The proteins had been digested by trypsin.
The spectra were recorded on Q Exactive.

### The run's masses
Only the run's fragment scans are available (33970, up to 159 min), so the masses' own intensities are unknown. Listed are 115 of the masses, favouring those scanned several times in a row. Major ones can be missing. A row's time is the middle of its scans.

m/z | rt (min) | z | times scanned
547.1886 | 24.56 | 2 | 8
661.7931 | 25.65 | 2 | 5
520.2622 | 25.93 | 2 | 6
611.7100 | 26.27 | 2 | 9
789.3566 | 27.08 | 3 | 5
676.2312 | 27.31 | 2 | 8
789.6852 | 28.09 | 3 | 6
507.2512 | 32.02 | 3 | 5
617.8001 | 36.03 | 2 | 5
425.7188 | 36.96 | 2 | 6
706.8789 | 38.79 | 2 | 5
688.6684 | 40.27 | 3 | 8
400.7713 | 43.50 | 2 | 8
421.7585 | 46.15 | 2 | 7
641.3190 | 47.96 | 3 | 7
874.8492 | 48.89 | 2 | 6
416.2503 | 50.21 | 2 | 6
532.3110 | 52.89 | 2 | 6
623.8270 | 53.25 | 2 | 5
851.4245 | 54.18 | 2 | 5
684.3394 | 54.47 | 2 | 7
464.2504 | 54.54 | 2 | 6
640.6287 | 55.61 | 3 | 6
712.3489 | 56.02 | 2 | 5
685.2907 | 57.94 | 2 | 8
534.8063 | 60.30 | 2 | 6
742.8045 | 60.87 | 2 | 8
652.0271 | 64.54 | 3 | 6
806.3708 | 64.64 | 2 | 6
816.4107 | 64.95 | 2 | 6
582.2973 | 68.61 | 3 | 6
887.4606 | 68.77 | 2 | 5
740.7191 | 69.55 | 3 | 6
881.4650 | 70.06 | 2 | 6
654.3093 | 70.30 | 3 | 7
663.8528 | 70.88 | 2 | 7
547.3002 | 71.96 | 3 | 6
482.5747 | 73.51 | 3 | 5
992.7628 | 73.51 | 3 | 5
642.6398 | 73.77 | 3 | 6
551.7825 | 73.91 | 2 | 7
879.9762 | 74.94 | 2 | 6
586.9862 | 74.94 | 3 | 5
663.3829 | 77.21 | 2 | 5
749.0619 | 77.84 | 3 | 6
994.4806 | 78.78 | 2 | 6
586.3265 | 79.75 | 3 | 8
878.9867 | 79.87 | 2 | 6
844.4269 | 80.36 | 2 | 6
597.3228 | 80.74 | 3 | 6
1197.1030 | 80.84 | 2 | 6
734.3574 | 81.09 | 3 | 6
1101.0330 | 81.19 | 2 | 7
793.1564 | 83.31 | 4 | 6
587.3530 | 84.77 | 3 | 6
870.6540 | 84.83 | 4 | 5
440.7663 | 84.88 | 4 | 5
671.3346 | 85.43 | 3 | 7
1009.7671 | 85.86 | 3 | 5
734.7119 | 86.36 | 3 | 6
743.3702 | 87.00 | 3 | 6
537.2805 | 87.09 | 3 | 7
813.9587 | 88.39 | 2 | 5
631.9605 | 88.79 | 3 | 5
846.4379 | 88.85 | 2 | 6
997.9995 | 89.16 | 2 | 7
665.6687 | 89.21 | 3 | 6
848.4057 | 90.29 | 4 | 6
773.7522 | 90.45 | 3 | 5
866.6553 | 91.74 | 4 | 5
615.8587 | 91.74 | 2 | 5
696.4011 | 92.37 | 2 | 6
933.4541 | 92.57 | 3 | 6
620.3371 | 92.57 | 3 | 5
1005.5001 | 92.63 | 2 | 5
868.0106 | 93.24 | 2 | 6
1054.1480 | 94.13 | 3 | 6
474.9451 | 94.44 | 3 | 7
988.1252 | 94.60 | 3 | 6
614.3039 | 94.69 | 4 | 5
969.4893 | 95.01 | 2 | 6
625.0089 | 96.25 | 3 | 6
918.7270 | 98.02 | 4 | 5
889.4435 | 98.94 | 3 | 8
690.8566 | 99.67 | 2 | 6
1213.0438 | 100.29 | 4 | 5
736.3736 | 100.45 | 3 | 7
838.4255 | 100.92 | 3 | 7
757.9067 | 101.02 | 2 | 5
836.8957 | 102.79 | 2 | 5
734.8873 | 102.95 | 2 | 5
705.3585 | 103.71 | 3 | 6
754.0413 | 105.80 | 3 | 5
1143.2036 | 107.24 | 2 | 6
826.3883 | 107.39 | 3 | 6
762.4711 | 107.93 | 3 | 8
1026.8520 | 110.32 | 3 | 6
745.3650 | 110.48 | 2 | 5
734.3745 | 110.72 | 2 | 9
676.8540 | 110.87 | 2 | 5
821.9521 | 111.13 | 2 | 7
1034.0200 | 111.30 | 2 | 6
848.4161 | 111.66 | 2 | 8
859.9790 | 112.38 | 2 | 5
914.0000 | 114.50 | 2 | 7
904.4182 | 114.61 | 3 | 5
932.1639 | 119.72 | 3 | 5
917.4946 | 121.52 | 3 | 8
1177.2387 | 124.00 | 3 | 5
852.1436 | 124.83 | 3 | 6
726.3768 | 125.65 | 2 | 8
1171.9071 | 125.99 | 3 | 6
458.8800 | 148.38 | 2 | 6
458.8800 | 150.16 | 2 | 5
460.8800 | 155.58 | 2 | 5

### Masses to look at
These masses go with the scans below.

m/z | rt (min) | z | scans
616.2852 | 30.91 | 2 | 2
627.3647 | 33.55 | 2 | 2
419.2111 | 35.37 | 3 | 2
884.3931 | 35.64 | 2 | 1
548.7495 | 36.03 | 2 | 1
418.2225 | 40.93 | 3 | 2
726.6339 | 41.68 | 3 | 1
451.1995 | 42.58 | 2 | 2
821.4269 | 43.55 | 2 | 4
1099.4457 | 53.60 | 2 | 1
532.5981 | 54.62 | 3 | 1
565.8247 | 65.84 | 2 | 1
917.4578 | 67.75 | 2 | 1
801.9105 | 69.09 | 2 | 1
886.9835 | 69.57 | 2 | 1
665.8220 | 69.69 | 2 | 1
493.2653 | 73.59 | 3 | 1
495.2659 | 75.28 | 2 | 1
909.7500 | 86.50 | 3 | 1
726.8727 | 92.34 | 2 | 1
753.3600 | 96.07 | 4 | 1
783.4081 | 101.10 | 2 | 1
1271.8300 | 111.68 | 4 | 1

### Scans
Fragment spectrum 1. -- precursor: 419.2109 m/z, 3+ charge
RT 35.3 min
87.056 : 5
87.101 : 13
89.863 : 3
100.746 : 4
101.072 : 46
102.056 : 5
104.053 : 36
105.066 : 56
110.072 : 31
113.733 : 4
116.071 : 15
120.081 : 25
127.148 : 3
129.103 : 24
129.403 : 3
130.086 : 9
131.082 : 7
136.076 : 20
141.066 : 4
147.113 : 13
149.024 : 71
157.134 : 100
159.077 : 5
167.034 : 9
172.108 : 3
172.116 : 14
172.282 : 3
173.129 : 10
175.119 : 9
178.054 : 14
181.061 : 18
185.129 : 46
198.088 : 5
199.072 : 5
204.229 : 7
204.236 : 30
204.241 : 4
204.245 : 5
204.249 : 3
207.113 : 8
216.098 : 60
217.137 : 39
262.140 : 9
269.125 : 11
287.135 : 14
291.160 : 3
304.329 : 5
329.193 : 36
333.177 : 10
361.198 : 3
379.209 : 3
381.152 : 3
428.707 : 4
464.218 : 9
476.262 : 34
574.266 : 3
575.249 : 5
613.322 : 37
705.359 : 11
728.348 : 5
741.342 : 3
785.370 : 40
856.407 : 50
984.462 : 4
Leading candidate: LASQAGDHFGRP, 0.99
Interpreted peaks: 101.072 [Imm-Q], 110.072 [Imm-H], 116.071 [y1], 120.081 [Imm-F], 157.134 [a2], 185.129 [b2], 269.125 [int ASQ-H2O], 287.135 [int ASQ], 329.193 [y3], 361.198 [int FGR], 381.152 [int AGDH], 428.707 [y8++], 464.218 [b9++], 476.262 [y4], 613.322 [y5], 728.348 [y6], 785.370 [y7], 856.407 [y8], 984.462 [b10]

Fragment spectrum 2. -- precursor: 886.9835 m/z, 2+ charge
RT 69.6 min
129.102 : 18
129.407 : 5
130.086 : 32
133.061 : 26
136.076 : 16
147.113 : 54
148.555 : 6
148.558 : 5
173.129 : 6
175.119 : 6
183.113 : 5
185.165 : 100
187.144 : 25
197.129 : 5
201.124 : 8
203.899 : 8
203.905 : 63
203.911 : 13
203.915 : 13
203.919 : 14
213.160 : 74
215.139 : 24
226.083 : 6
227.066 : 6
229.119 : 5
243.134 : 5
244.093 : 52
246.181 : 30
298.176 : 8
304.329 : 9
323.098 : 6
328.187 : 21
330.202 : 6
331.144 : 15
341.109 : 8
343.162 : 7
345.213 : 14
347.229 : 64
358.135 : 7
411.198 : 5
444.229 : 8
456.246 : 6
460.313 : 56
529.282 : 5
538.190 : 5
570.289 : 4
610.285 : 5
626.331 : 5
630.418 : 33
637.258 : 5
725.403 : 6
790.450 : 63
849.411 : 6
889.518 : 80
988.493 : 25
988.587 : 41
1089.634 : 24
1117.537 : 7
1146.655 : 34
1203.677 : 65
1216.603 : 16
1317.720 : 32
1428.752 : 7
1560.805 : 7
Leading candidate: LVDQNGGTVVC[+57.0215]GIITVK, 0.99
Interpreted peaks: 129.102 [y1-H2O], 130.086 [y1-NH3], 147.113 [y1], 173.129 [int TV-CO], 183.113 [int TV-H2O], 185.165 [a2], 187.144 [int IT-CO], 197.129 [int IT-H2O], 201.124 [int TV], 213.160 [b2], 215.139 [int IT], 244.093 [int DQ], 246.181 [y2], 328.187 [b3], 330.202 [y3-NH3], 331.144 [int C[+57.0215]GI], 343.162 [int VDQ], 347.229 [y3], 358.135 [int DQN], 444.229 [int C[+57.0215]GII], 456.246 [b4], 460.313 [y4], 570.289 [b5], 610.285 [b6-NH3], 630.418 [y6], 790.450 [y7], 889.518 [y8], 988.587 [y9], 1089.634 [y10], 1146.655 [y11], 1203.677 [y12], 1317.720 [y13], 1428.752 [y14-NH3], 1560.805 [y15]

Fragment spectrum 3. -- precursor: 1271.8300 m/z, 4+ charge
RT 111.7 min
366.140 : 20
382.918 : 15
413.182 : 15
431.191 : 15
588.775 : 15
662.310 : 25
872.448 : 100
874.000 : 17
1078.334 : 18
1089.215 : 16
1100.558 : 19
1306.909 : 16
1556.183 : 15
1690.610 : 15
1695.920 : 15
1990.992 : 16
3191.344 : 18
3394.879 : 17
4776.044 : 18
Leading candidate: no peptide assigned

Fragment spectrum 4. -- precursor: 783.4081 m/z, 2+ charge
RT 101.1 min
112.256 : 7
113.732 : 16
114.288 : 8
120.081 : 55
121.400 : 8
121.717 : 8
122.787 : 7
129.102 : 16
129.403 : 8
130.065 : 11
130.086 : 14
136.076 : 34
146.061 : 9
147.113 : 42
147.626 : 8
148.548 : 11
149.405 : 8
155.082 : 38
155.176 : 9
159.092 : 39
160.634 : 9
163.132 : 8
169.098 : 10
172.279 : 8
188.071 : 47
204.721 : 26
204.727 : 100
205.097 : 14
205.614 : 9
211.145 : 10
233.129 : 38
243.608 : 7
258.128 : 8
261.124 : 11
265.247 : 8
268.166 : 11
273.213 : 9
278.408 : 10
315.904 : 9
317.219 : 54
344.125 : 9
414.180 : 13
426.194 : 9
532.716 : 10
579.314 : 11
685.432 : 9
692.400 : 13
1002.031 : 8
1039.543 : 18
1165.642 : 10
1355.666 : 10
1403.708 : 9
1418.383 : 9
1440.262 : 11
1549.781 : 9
Leading candidate: LPGMQAFEIFDGIK, 0.90
Interpreted peaks: 120.081 [Imm-F], 129.102 [y1-H2O], 130.086 [y1-NH3], 147.113 [y1], 211.145 [b2], 268.166 [b3], 317.219 [y3], 414.180 [int PGMQ], 579.314 [y5], 692.400 [y6], 1039.543 [y9], 1355.666 [y12]

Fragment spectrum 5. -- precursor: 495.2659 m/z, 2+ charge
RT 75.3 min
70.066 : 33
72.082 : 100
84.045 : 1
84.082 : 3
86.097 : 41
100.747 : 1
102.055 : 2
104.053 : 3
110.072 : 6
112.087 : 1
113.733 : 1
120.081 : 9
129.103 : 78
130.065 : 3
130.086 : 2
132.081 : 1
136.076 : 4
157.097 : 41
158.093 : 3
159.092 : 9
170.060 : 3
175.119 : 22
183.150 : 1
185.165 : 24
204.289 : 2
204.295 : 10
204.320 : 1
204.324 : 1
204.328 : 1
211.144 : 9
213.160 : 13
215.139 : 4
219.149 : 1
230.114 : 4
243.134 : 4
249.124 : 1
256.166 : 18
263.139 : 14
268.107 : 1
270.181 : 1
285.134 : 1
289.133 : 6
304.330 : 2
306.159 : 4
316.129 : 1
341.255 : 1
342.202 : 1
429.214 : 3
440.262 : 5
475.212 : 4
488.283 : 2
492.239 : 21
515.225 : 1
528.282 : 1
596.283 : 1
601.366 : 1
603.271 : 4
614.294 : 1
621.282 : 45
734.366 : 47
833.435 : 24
Leading candidate: GVVLEWMR, 0.99
Interpreted peaks: 72.082 [Imm-V], 84.045 [Imm-E-H2O], 86.097 [Imm-L/I], 102.055 [Imm-E], 104.053 [Imm-M], 112.087 [Imm-R-NH3], 129.103 [a2], 157.097 [b2], 158.093 [y1-NH3], 159.092 [Imm-W], 175.119 [y1], 185.165 [int VL-CO], 213.160 [int VL], 215.139 [int LE-CO], 243.134 [int LE], 256.166 [b3], 289.133 [y2-NH3], 306.159 [y2], 316.129 [int EW], 342.202 [int VLE], 429.214 [int LEW], 475.212 [y3-NH3], 492.239 [y3], 528.282 [int VLEW], 603.271 [y4-H2O], 621.282 [y4], 734.366 [y5], 833.435 [y6]

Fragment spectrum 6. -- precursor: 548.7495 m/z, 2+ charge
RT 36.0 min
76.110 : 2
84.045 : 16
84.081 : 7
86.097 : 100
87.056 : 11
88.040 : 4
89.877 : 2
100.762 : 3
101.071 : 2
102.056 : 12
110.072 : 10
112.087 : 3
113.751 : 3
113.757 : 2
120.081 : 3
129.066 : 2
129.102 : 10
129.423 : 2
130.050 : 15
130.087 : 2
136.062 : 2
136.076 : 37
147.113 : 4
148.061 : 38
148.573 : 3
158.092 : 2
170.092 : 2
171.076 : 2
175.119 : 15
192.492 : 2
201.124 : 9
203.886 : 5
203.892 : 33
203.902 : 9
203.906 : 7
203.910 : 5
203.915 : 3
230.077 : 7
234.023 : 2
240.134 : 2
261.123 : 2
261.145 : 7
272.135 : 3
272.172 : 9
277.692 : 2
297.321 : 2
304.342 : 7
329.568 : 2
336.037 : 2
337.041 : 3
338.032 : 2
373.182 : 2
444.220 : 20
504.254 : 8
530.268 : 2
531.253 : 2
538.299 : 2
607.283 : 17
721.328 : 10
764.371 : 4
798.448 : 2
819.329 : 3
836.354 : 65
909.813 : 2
Leading candidate: RESAYNDLE, 0.99
Interpreted peaks: 84.045 [Imm-E-H2O], 86.097 [Imm-L/I], 87.056 [Imm-N], 88.040 [Imm-D], 102.056 [Imm-E], 112.087 [Imm-R-NH3], 130.050 [y1-H2O], 136.076 [Imm-Y], 148.061 [y1], 230.077 [int ND], 261.145 [y2], 373.182 [b3], 444.220 [b4], 607.283 [b5], 721.328 [b6], 819.329 [b7-NH3], 836.354 [b7]

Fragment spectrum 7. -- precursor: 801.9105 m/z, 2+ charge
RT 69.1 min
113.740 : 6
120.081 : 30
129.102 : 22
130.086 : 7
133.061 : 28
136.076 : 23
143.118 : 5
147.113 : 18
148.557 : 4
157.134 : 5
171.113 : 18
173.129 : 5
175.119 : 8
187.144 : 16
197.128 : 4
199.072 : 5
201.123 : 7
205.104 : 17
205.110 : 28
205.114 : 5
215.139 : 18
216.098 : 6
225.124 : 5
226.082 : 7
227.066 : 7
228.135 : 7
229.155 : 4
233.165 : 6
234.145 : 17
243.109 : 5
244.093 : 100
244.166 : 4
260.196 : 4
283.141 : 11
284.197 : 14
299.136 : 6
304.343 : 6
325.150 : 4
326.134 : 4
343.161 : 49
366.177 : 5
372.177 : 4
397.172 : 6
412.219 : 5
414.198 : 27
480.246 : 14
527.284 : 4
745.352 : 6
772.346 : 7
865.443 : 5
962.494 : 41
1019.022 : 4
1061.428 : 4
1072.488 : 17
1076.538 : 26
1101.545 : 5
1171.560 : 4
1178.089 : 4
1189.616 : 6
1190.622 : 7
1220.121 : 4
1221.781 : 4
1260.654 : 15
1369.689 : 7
Leading candidate: NQ[+0.9840]VALNPANTVFDAK, 0.50; else N[+0.9840]QVALNPANTVFDAK, 0.45
Positional isomers that this scan does not fully resolve.
Interpreted peaks under the best match: 120.081 [Imm-F], 129.102 [y1-H2O], 130.086 [y1-NH3], 143.118 [int VA-CO], 147.113 [y1], 171.113 [int VA], 201.123 [y2-NH3], 216.098 [a2], 226.082 [b2-H2O], 227.066 [b2-NH3], 228.135 [int LN], 244.093 [b2], 283.141 [int NPA], 284.197 [int VAL], 325.150 [b3-H2O], 326.134 [b3-NH3], 343.161 [b3], 397.172 [b4-NH3], 414.198 [b4], 480.246 [y4], 527.284 [b5], 865.443 [y8], 962.494 [y9], 1076.538 [y10], 1189.616 [y11], 1190.622 [y11 isotope], 1260.654 [y12]

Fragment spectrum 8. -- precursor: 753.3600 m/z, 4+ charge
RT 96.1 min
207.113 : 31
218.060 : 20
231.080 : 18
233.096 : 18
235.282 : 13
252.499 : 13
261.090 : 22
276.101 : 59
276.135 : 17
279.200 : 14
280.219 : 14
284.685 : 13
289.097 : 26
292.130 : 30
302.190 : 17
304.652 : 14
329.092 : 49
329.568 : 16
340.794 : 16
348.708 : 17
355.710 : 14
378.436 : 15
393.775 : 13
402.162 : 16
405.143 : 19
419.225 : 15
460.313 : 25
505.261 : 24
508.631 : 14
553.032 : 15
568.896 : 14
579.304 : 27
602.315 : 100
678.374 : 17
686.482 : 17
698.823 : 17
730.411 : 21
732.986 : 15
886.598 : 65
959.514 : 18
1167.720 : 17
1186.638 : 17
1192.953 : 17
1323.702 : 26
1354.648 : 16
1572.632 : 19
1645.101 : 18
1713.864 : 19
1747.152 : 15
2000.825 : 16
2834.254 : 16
Leading candidate: SGMEC[+57.0215]GASFGEMLDLVHNITQKPTQEK with an M+3 precursor, 0.90
Interpreted peaks: 276.101 [b3], 289.097 [int C[+57.0215]GA], 292.130 [int SFG], 405.143 [b4], 505.261 [y4], 602.315 [y5], 730.411 [y6], 959.514 [y8], 1186.638 [y10], 1323.702 [y11]

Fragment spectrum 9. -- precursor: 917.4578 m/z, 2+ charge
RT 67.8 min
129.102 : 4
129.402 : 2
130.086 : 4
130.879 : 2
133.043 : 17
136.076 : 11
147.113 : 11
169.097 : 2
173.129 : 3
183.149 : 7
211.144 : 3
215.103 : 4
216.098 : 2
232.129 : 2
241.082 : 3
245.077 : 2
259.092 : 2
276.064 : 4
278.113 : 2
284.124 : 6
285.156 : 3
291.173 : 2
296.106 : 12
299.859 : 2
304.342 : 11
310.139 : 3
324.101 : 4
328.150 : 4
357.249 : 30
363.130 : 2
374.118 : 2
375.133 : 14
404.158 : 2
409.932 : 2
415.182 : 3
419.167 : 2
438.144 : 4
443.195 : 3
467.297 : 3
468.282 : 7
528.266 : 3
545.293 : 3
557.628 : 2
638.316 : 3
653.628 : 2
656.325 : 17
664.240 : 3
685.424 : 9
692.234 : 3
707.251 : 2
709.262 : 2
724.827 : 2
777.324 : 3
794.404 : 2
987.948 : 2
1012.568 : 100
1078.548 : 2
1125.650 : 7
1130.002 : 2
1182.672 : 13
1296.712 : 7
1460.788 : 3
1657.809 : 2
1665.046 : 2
Leading candidate: VDC[+57.0215]YNGLPTESLQPIK, 0.99
Interpreted peaks: 129.102 [y1-H2O], 130.086 [y1-NH3], 133.043 [Imm-C(cam)], 136.076 [Imm-Y], 147.113 [y1], 183.149 [int LP-CO], 211.144 [int LP], 215.103 [b2], 276.064 [int DC[+57.0215]], 278.113 [int YN], 285.156 [int NGL], 296.106 [int C[+57.0215]Y-CO], 310.139 [int PTE-H2O], 324.101 [int C[+57.0215]Y], 328.150 [int PTE], 357.249 [y3], 375.133 [b3], 415.182 [int PTES], 438.144 [int C[+57.0215]YN], 467.297 [y4-H2O], 468.282 [y4-NH3], 528.266 [int PTESL], 656.325 [int PTESLQ], 685.424 [y6], 692.234 [b6-NH3], 709.262 [b6], 1012.568 [y9], 1125.650 [y10], 1182.672 [y11], 1296.712 [y12]

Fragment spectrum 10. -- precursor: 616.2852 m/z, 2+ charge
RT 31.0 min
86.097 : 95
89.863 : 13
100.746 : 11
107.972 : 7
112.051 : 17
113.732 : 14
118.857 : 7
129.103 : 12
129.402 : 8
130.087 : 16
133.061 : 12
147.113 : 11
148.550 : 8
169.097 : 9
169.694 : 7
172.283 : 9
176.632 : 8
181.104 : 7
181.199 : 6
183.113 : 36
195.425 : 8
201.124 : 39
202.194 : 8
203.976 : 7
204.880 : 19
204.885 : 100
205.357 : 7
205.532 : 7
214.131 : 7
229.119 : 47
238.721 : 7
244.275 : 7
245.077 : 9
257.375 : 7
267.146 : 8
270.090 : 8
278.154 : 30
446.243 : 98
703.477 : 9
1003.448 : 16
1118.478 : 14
Leading candidate: LDEGNEQPAMK, 0.90
Interpreted peaks: 86.097 [Imm-L/I], 129.103 [y1-H2O], 130.087 [y1-NH3], 147.113 [y1], 169.097 [int PA], 201.124 [a2], 229.119 [b2], 245.077 [int DE], 278.154 [y2], 446.243 [y4], 1003.448 [y9], 1118.478 [y10]

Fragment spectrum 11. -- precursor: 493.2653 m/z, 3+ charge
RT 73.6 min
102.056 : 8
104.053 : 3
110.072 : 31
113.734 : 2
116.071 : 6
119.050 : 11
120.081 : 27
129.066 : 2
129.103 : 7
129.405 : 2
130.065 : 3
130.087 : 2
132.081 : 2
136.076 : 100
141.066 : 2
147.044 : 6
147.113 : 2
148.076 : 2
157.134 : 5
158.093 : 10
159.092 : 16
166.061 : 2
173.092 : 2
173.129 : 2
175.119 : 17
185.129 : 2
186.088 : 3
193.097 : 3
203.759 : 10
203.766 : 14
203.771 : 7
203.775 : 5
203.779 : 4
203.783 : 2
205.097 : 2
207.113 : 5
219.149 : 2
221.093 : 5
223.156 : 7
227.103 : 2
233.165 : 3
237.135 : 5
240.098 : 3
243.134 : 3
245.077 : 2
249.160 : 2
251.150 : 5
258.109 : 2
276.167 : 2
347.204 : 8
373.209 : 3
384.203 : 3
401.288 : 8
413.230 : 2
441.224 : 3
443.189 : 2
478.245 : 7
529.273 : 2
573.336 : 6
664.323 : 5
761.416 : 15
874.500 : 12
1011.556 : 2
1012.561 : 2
Leading candidate: YGFVHISTGDILR, 0.99
Interpreted peaks: 110.072 [Imm-H], 120.081 [Imm-F], 136.076 [Imm-Y], 158.093 [y1-NH3], 175.119 [y1], 193.097 [a2], 205.097 [int GF], 221.093 [b2], 223.156 [int HI-CO], 237.135 [int VH], 251.150 [int HI], 384.203 [int FVH], 401.288 [y3], 441.224 [int GFVH], 573.336 [y5], 761.416 [y7], 874.500 [y8], 1011.556 [y9], 1012.561 [y9 isotope]

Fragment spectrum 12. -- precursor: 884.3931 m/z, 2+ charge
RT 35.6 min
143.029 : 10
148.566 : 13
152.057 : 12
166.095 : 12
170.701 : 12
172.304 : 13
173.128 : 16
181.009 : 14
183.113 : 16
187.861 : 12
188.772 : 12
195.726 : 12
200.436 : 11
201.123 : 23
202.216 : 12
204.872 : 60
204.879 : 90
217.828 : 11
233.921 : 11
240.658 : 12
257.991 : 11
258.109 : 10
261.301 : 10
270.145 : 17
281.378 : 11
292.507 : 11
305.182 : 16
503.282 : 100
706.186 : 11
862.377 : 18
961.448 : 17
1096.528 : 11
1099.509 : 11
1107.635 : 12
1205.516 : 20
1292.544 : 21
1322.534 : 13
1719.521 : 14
Leading candidate: LSSSTSDEVDEDPTGTK, 0.90
Interpreted peaks: 173.128 [a2], 183.113 [b2-H2O], 201.123 [b2], 270.145 [b3-H2O], 305.182 [y3], 503.282 [y5], 862.377 [y8], 961.448 [y9], 1205.516 [y11], 1292.544 [y12]

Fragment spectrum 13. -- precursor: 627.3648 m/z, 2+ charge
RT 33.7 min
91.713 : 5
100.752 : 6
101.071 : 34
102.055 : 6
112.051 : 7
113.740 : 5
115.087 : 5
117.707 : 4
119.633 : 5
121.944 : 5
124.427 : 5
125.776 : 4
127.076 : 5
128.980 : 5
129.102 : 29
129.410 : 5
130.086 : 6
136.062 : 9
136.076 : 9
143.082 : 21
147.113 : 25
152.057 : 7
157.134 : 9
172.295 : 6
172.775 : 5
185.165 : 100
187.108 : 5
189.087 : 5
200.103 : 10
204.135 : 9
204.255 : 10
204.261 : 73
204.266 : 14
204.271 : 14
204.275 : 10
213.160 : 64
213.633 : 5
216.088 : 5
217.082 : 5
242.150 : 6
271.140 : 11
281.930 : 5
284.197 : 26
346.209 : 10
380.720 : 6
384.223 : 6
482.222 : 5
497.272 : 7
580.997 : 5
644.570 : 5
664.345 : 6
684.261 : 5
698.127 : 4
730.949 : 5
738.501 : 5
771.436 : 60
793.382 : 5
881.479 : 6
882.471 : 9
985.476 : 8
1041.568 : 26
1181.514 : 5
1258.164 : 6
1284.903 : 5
Leading candidate: IVAAQPTQVAQK, 0.90
Interpreted peaks: 101.071 [Imm-Q], 115.087 [int AA-CO], 129.102 [y1-H2O], 130.086 [y1-NH3], 143.082 [int AA], 147.113 [y1], 185.165 [a2], 200.103 [int AQ], 213.160 [b2], 242.150 [int VAA], 271.140 [int AAQ], 284.197 [b3], 346.209 [y3], 497.272 [int PTQVA], 771.436 [y7], 881.479 [y8-H2O], 882.471 [y8-NH3], 1041.568 [y10]

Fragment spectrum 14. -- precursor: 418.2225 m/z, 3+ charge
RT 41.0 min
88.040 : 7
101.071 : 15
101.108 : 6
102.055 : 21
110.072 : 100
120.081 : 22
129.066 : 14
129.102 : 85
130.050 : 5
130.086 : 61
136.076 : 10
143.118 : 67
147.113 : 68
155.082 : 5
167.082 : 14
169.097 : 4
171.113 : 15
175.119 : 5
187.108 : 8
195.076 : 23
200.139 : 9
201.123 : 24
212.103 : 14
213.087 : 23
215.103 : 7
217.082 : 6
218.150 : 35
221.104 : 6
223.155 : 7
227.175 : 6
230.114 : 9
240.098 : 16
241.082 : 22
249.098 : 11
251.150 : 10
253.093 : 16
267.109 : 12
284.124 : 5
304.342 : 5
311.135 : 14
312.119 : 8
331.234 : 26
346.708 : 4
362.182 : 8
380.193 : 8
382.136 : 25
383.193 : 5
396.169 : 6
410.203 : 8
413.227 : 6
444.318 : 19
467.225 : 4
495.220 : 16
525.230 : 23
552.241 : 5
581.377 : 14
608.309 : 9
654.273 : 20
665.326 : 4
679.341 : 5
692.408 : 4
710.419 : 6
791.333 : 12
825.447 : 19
Leading candidate: QEAVDEHILAK, 0.99
Interpreted peaks: 88.040 [Imm-D], 101.071 [a1], 101.108 [Imm-K], 102.055 [Imm-E], 110.072 [Imm-H], 129.102 [y1-H2O], 130.086 [y1-NH3], 143.118 [int AV-CO], 147.113 [y1], 171.113 [int AV], 187.108 [int VD-CO], 200.139 [y2-H2O], 201.123 [y2-NH3], 215.103 [int VD], 218.150 [y2], 223.155 [int HI-CO], 227.175 [int IL], 230.114 [a2], 240.098 [b2-H2O], 241.082 [b2-NH3], 249.098 [int EH-H2O], 251.150 [int HI], 267.109 [int EH], 311.135 [b3-H2O], 312.119 [b3-NH3], 331.234 [y3], 346.708 [y6-H2O++], 362.182 [int EHI-H2O], 380.193 [int EHI], 382.136 [int DEH], 396.169 [b7-H2O++], 410.203 [b4-H2O], 413.227 [y7++], 444.318 [y4], 495.220 [int DEHI], 525.230 [b5-H2O], 581.377 [y5], 654.273 [b6-H2O], 692.408 [y6-H2O], 710.419 [y6], 791.333 [b7-H2O], 825.447 [y7]

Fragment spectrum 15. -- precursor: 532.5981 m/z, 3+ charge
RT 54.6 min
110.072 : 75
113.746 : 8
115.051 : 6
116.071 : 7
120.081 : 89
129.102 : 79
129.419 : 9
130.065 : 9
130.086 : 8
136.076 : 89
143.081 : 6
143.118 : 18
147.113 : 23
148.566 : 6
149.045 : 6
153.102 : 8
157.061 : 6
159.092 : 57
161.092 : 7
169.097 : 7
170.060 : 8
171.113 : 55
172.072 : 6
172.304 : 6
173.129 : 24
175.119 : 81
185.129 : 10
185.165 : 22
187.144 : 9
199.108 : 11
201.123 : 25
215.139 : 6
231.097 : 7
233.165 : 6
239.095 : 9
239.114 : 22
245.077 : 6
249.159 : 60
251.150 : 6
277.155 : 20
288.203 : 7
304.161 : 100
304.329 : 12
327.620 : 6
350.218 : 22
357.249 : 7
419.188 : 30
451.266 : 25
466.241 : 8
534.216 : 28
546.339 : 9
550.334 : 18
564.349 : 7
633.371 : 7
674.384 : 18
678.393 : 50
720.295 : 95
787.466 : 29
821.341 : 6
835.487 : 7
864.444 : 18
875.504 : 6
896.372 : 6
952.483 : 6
Leading candidate: VLHTLNPTWDDER, 0.99
Interpreted peaks: 110.072 [Imm-H], 159.092 [Imm-W], 171.113 [int PT-CO], 175.119 [y1], 185.165 [a2], 187.144 [int TL-CO], 199.108 [int PT], 215.139 [int TL], 239.114 [int HT], 245.077 [int DE], 251.150 [int LH], 304.161 [y2], 350.218 [b3], 419.188 [y3], 451.266 [b4], 466.241 [int HTLN], 534.216 [y4], 546.339 [b5-H2O], 564.349 [b5], 678.393 [b6], 720.295 [y5], 821.341 [y6]

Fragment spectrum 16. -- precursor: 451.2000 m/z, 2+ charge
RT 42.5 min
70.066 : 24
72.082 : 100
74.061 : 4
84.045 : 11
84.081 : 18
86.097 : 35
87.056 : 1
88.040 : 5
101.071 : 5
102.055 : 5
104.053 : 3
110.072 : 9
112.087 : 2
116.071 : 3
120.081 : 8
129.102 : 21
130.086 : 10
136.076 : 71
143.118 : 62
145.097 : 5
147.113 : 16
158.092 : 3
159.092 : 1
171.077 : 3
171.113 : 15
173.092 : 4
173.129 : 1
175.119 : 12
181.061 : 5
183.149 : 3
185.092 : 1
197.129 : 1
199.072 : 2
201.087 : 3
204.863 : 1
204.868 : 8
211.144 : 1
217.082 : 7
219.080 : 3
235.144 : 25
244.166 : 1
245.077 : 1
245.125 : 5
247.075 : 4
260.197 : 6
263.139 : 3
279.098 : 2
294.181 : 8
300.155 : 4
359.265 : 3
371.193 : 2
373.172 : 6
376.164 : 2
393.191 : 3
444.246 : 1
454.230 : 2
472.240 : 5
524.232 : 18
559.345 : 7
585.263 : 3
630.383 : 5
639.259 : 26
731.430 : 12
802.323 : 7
Leading candidate: VYDMMSR, 0.99
Interpreted peaks: 72.082 [Imm-V], 88.040 [Imm-D], 104.053 [Imm-M], 112.087 [Imm-R-NH3], 136.076 [Imm-Y], 158.092 [y1-NH3], 175.119 [y1], 219.080 [int MS], 235.144 [a2], 247.075 [int DM], 263.139 [b2], 279.098 [int YD], 376.164 [y3-NH3], 393.191 [y3], 524.232 [y4], 639.259 [y5], 802.323 [y6]

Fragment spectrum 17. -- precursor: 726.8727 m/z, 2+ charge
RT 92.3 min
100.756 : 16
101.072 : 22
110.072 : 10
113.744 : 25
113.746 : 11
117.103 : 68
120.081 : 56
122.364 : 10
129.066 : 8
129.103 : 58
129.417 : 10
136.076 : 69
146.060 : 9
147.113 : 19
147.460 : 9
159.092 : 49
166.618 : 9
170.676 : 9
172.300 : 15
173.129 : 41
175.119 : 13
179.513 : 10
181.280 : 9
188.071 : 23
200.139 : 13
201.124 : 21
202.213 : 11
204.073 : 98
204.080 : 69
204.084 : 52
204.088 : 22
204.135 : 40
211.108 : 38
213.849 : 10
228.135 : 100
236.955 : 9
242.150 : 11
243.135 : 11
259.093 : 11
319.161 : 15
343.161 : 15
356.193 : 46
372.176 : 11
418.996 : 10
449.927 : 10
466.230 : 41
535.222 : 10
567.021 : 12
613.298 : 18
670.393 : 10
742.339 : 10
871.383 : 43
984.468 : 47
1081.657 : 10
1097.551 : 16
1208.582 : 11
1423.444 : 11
Leading candidate: VQQLLEEFFDGK, 0.99
Interpreted peaks: 101.072 [Imm-Q], 120.081 [Imm-F], 129.103 [y1-H2O], 147.113 [y1], 200.139 [a2], 204.135 [y2], 211.108 [b2-NH3], 228.135 [b2], 319.161 [y3], 356.193 [b3], 372.176 [int LEE], 466.230 [y4], 613.298 [y5], 742.339 [y6], 871.383 [y7], 984.468 [y8], 1097.551 [y9], 1208.582 [y10-NH3]

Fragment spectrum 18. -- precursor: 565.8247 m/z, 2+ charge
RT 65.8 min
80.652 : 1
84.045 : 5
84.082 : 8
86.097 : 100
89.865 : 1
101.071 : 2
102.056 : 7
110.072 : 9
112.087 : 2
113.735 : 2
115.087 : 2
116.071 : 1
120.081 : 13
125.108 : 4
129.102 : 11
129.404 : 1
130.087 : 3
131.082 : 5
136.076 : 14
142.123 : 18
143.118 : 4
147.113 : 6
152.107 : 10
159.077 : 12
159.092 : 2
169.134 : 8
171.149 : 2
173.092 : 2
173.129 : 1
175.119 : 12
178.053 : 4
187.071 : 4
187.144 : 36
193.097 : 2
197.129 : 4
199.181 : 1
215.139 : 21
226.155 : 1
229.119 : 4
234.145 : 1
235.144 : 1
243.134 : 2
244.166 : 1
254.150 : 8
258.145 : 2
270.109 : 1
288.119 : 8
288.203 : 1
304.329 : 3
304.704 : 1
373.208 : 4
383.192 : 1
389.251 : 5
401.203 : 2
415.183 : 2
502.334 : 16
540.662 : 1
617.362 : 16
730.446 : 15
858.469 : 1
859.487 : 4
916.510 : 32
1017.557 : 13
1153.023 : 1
Leading candidate: LTGEIDITIR, 0.99
Interpreted peaks: 84.045 [Imm-E-H2O], 86.097 [Imm-L/I], 102.056 [Imm-E], 112.087 [Imm-R-NH3], 131.082 [int TG-CO], 159.077 [int TG], 175.119 [y1], 187.071 [int GE], 187.144 [a2], 197.129 [b2-H2O], 215.139 [b2], 229.119 [int ID], 243.134 [int EI], 244.166 [a3], 254.150 [b3-H2O], 270.109 [int TGE-H2O], 288.119 [int TGE], 288.203 [y2], 373.208 [a4], 383.192 [b4-H2O], 389.251 [y3], 401.203 [b4], 415.183 [int GEID], 502.334 [y4], 617.362 [y5], 730.446 [y6], 859.487 [y7], 916.510 [y8], 1017.557 [y9]

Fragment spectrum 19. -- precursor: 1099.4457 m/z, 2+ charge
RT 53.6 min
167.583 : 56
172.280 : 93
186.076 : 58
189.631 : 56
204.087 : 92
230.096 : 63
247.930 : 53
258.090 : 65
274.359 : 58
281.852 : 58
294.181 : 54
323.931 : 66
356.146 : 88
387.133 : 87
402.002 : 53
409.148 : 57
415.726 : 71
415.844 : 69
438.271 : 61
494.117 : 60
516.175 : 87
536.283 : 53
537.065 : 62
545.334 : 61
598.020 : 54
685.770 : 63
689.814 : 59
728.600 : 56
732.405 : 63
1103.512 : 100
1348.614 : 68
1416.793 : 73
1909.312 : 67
Leading candidate: C[+57.0215]PQ[+0.9840]EC[+57.0215]SSSTGPYSGYNGAFK, 0.80
Interpreted peaks: 230.096 [a2], 258.090 [b2], 294.181 [y2], 356.146 [int PQ[+0.9840]E], 387.133 [b3], 516.175 [b4], 536.283 [y5], 1103.512 [y10], 1348.614 [y13]

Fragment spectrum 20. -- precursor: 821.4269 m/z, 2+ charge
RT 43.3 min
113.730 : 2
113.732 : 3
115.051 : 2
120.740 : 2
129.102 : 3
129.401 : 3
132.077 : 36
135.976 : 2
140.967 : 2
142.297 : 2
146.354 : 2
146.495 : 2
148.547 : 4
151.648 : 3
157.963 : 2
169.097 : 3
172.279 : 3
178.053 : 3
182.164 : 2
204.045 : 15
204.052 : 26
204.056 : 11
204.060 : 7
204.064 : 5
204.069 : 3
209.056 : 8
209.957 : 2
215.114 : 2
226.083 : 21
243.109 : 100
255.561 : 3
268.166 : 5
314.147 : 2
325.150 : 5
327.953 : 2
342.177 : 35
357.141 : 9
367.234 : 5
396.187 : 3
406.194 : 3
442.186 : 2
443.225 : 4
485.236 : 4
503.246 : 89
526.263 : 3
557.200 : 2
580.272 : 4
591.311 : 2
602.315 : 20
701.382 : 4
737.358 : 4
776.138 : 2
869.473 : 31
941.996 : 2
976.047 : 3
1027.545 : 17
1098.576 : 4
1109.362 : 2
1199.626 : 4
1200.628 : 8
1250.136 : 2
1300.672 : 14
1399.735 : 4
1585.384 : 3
Leading candidate: NQVTTASAPAVVPSGDK, 0.75
Interpreted peaks: 129.102 [y1-H2O], 169.097 [int AP], 215.114 [a2], 226.083 [b2-NH3], 243.109 [b2], 268.166 [int PAV], 325.150 [b3-NH3], 342.177 [b3], 357.141 [int PSGD], 367.234 [int PAVV], 406.194 [y4], 443.225 [b4], 485.236 [y5-H2O], 503.246 [y5], 526.263 [b5-H2O], 591.311 [y13-H2O++], 602.315 [y6], 701.382 [y7], 869.473 [y9], 1027.545 [y11], 1098.576 [y12], 1199.626 [y13], 1300.672 [y14], 1399.735 [y15]

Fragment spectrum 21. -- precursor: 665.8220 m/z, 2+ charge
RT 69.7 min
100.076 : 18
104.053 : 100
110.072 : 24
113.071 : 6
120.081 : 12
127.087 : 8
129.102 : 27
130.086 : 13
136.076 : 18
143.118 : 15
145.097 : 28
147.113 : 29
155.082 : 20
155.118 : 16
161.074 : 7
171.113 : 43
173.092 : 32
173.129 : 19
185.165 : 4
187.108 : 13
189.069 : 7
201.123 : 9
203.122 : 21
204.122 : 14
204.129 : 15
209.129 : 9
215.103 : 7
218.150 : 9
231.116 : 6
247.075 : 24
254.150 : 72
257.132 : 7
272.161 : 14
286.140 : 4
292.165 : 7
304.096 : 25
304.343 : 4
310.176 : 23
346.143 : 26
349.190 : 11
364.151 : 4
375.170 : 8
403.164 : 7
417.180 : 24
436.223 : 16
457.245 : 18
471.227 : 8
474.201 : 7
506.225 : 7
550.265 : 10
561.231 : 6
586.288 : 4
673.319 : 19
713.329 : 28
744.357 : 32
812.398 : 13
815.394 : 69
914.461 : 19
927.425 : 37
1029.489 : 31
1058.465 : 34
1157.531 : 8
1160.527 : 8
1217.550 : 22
Leading candidate: IGMDVAASEFYK, 0.99
Interpreted peaks: 104.053 [Imm-M], 120.081 [Imm-F], 129.102 [y1-H2O], 130.086 [y1-NH3], 136.076 [Imm-Y], 143.118 [a2], 147.113 [y1], 161.074 [int GM-CO], 171.113 [b2], 187.108 [int DV-CO], 189.069 [int GM], 215.103 [int DV], 247.075 [int MD], 286.140 [int DVA], 292.165 [y2-H2O], 304.096 [int GMD], 310.176 [y2], 346.143 [int MDV], 364.151 [int SEF], 403.164 [int GMDV], 417.180 [b4], 457.245 [y3], 586.288 [y4], 673.319 [y5], 744.357 [y6], 815.394 [y7], 914.461 [y8], 1029.489 [y9], 1160.527 [y10], 1217.550 [y11]

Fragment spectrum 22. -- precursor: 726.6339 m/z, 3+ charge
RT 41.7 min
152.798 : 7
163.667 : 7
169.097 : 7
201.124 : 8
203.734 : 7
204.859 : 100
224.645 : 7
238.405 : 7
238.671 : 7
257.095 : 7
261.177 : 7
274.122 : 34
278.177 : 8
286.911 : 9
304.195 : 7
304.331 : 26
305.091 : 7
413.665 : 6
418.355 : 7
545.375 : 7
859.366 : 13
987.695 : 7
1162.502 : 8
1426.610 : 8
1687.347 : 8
Leading candidate: LC[+57.0215]C[+57.0215]GSSSYTTTTHLC[+57.0215]C[+57.0215]GGR, 0.60
Interpreted peaks: 274.122 [b2], 859.366 [y7], 1162.502 [y10], 1426.610 [y12]

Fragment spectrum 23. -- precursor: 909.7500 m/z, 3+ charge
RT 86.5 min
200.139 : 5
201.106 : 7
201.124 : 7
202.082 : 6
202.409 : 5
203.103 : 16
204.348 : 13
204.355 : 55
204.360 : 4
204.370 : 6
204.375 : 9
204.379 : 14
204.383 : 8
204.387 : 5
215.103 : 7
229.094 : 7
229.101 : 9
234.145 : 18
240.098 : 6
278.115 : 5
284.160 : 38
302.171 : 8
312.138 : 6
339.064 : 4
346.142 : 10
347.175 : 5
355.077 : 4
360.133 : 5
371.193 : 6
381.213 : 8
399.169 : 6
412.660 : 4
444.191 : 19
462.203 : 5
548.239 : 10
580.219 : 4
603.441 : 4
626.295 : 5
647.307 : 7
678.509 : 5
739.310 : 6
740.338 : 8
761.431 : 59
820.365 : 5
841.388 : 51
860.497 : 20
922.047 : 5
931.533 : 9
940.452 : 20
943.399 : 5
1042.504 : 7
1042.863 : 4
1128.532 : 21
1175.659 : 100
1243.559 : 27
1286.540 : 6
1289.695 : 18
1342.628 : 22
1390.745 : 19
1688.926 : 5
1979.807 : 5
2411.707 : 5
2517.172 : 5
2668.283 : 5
Leading candidate: not identified

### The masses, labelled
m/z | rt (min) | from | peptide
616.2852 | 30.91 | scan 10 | LDEGNEQPAMK
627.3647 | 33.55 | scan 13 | IVAAQPTQVAQK
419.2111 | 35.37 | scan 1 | LASQAGDHFGRP
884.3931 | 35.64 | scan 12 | LSSSTSDEVDEDPTGTK
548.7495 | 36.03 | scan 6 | RESAYNDLE
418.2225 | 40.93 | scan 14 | QEAVDEHILAK
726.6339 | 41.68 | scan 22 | LC[+57.0215]C[+57.0215]GSSSYTTTTHLC[+57.0215]C[+57.0215]GGR (uncertain)
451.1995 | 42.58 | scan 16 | VYDMMSR
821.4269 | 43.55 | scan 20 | NQVTTASAPAVVPSGDK (uncertain)
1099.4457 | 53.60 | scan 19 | C[+57.0215]PQ[+0.9840]EC[+57.0215]SSSTGPYSGYNGAFK (uncertain)
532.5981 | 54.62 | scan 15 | VLHTLNPTWDDER
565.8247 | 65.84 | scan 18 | LTGEIDITIR
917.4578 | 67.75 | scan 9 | VDC[+57.0215]YNGLPTESLQPIK
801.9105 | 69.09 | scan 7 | NQ[+0.9840]VALNPANTVFDAK (site uncertain)
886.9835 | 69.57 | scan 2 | LVDQNGGTVVC[+57.0215]GIITVK
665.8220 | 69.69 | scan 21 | IGMDVAASEFYK
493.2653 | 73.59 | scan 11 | YGFVHISTGDILR
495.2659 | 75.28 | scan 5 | GVVLEWMR
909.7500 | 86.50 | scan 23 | unassigned
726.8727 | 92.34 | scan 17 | VQQLLEEFFDGK
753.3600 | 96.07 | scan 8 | SGMEC[+57.0215]GASFGEMLDLVHNITQKPTQEK with an M+3 precursor
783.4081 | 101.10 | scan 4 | LPGMQAFEIFDGIK
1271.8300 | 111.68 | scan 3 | unassigned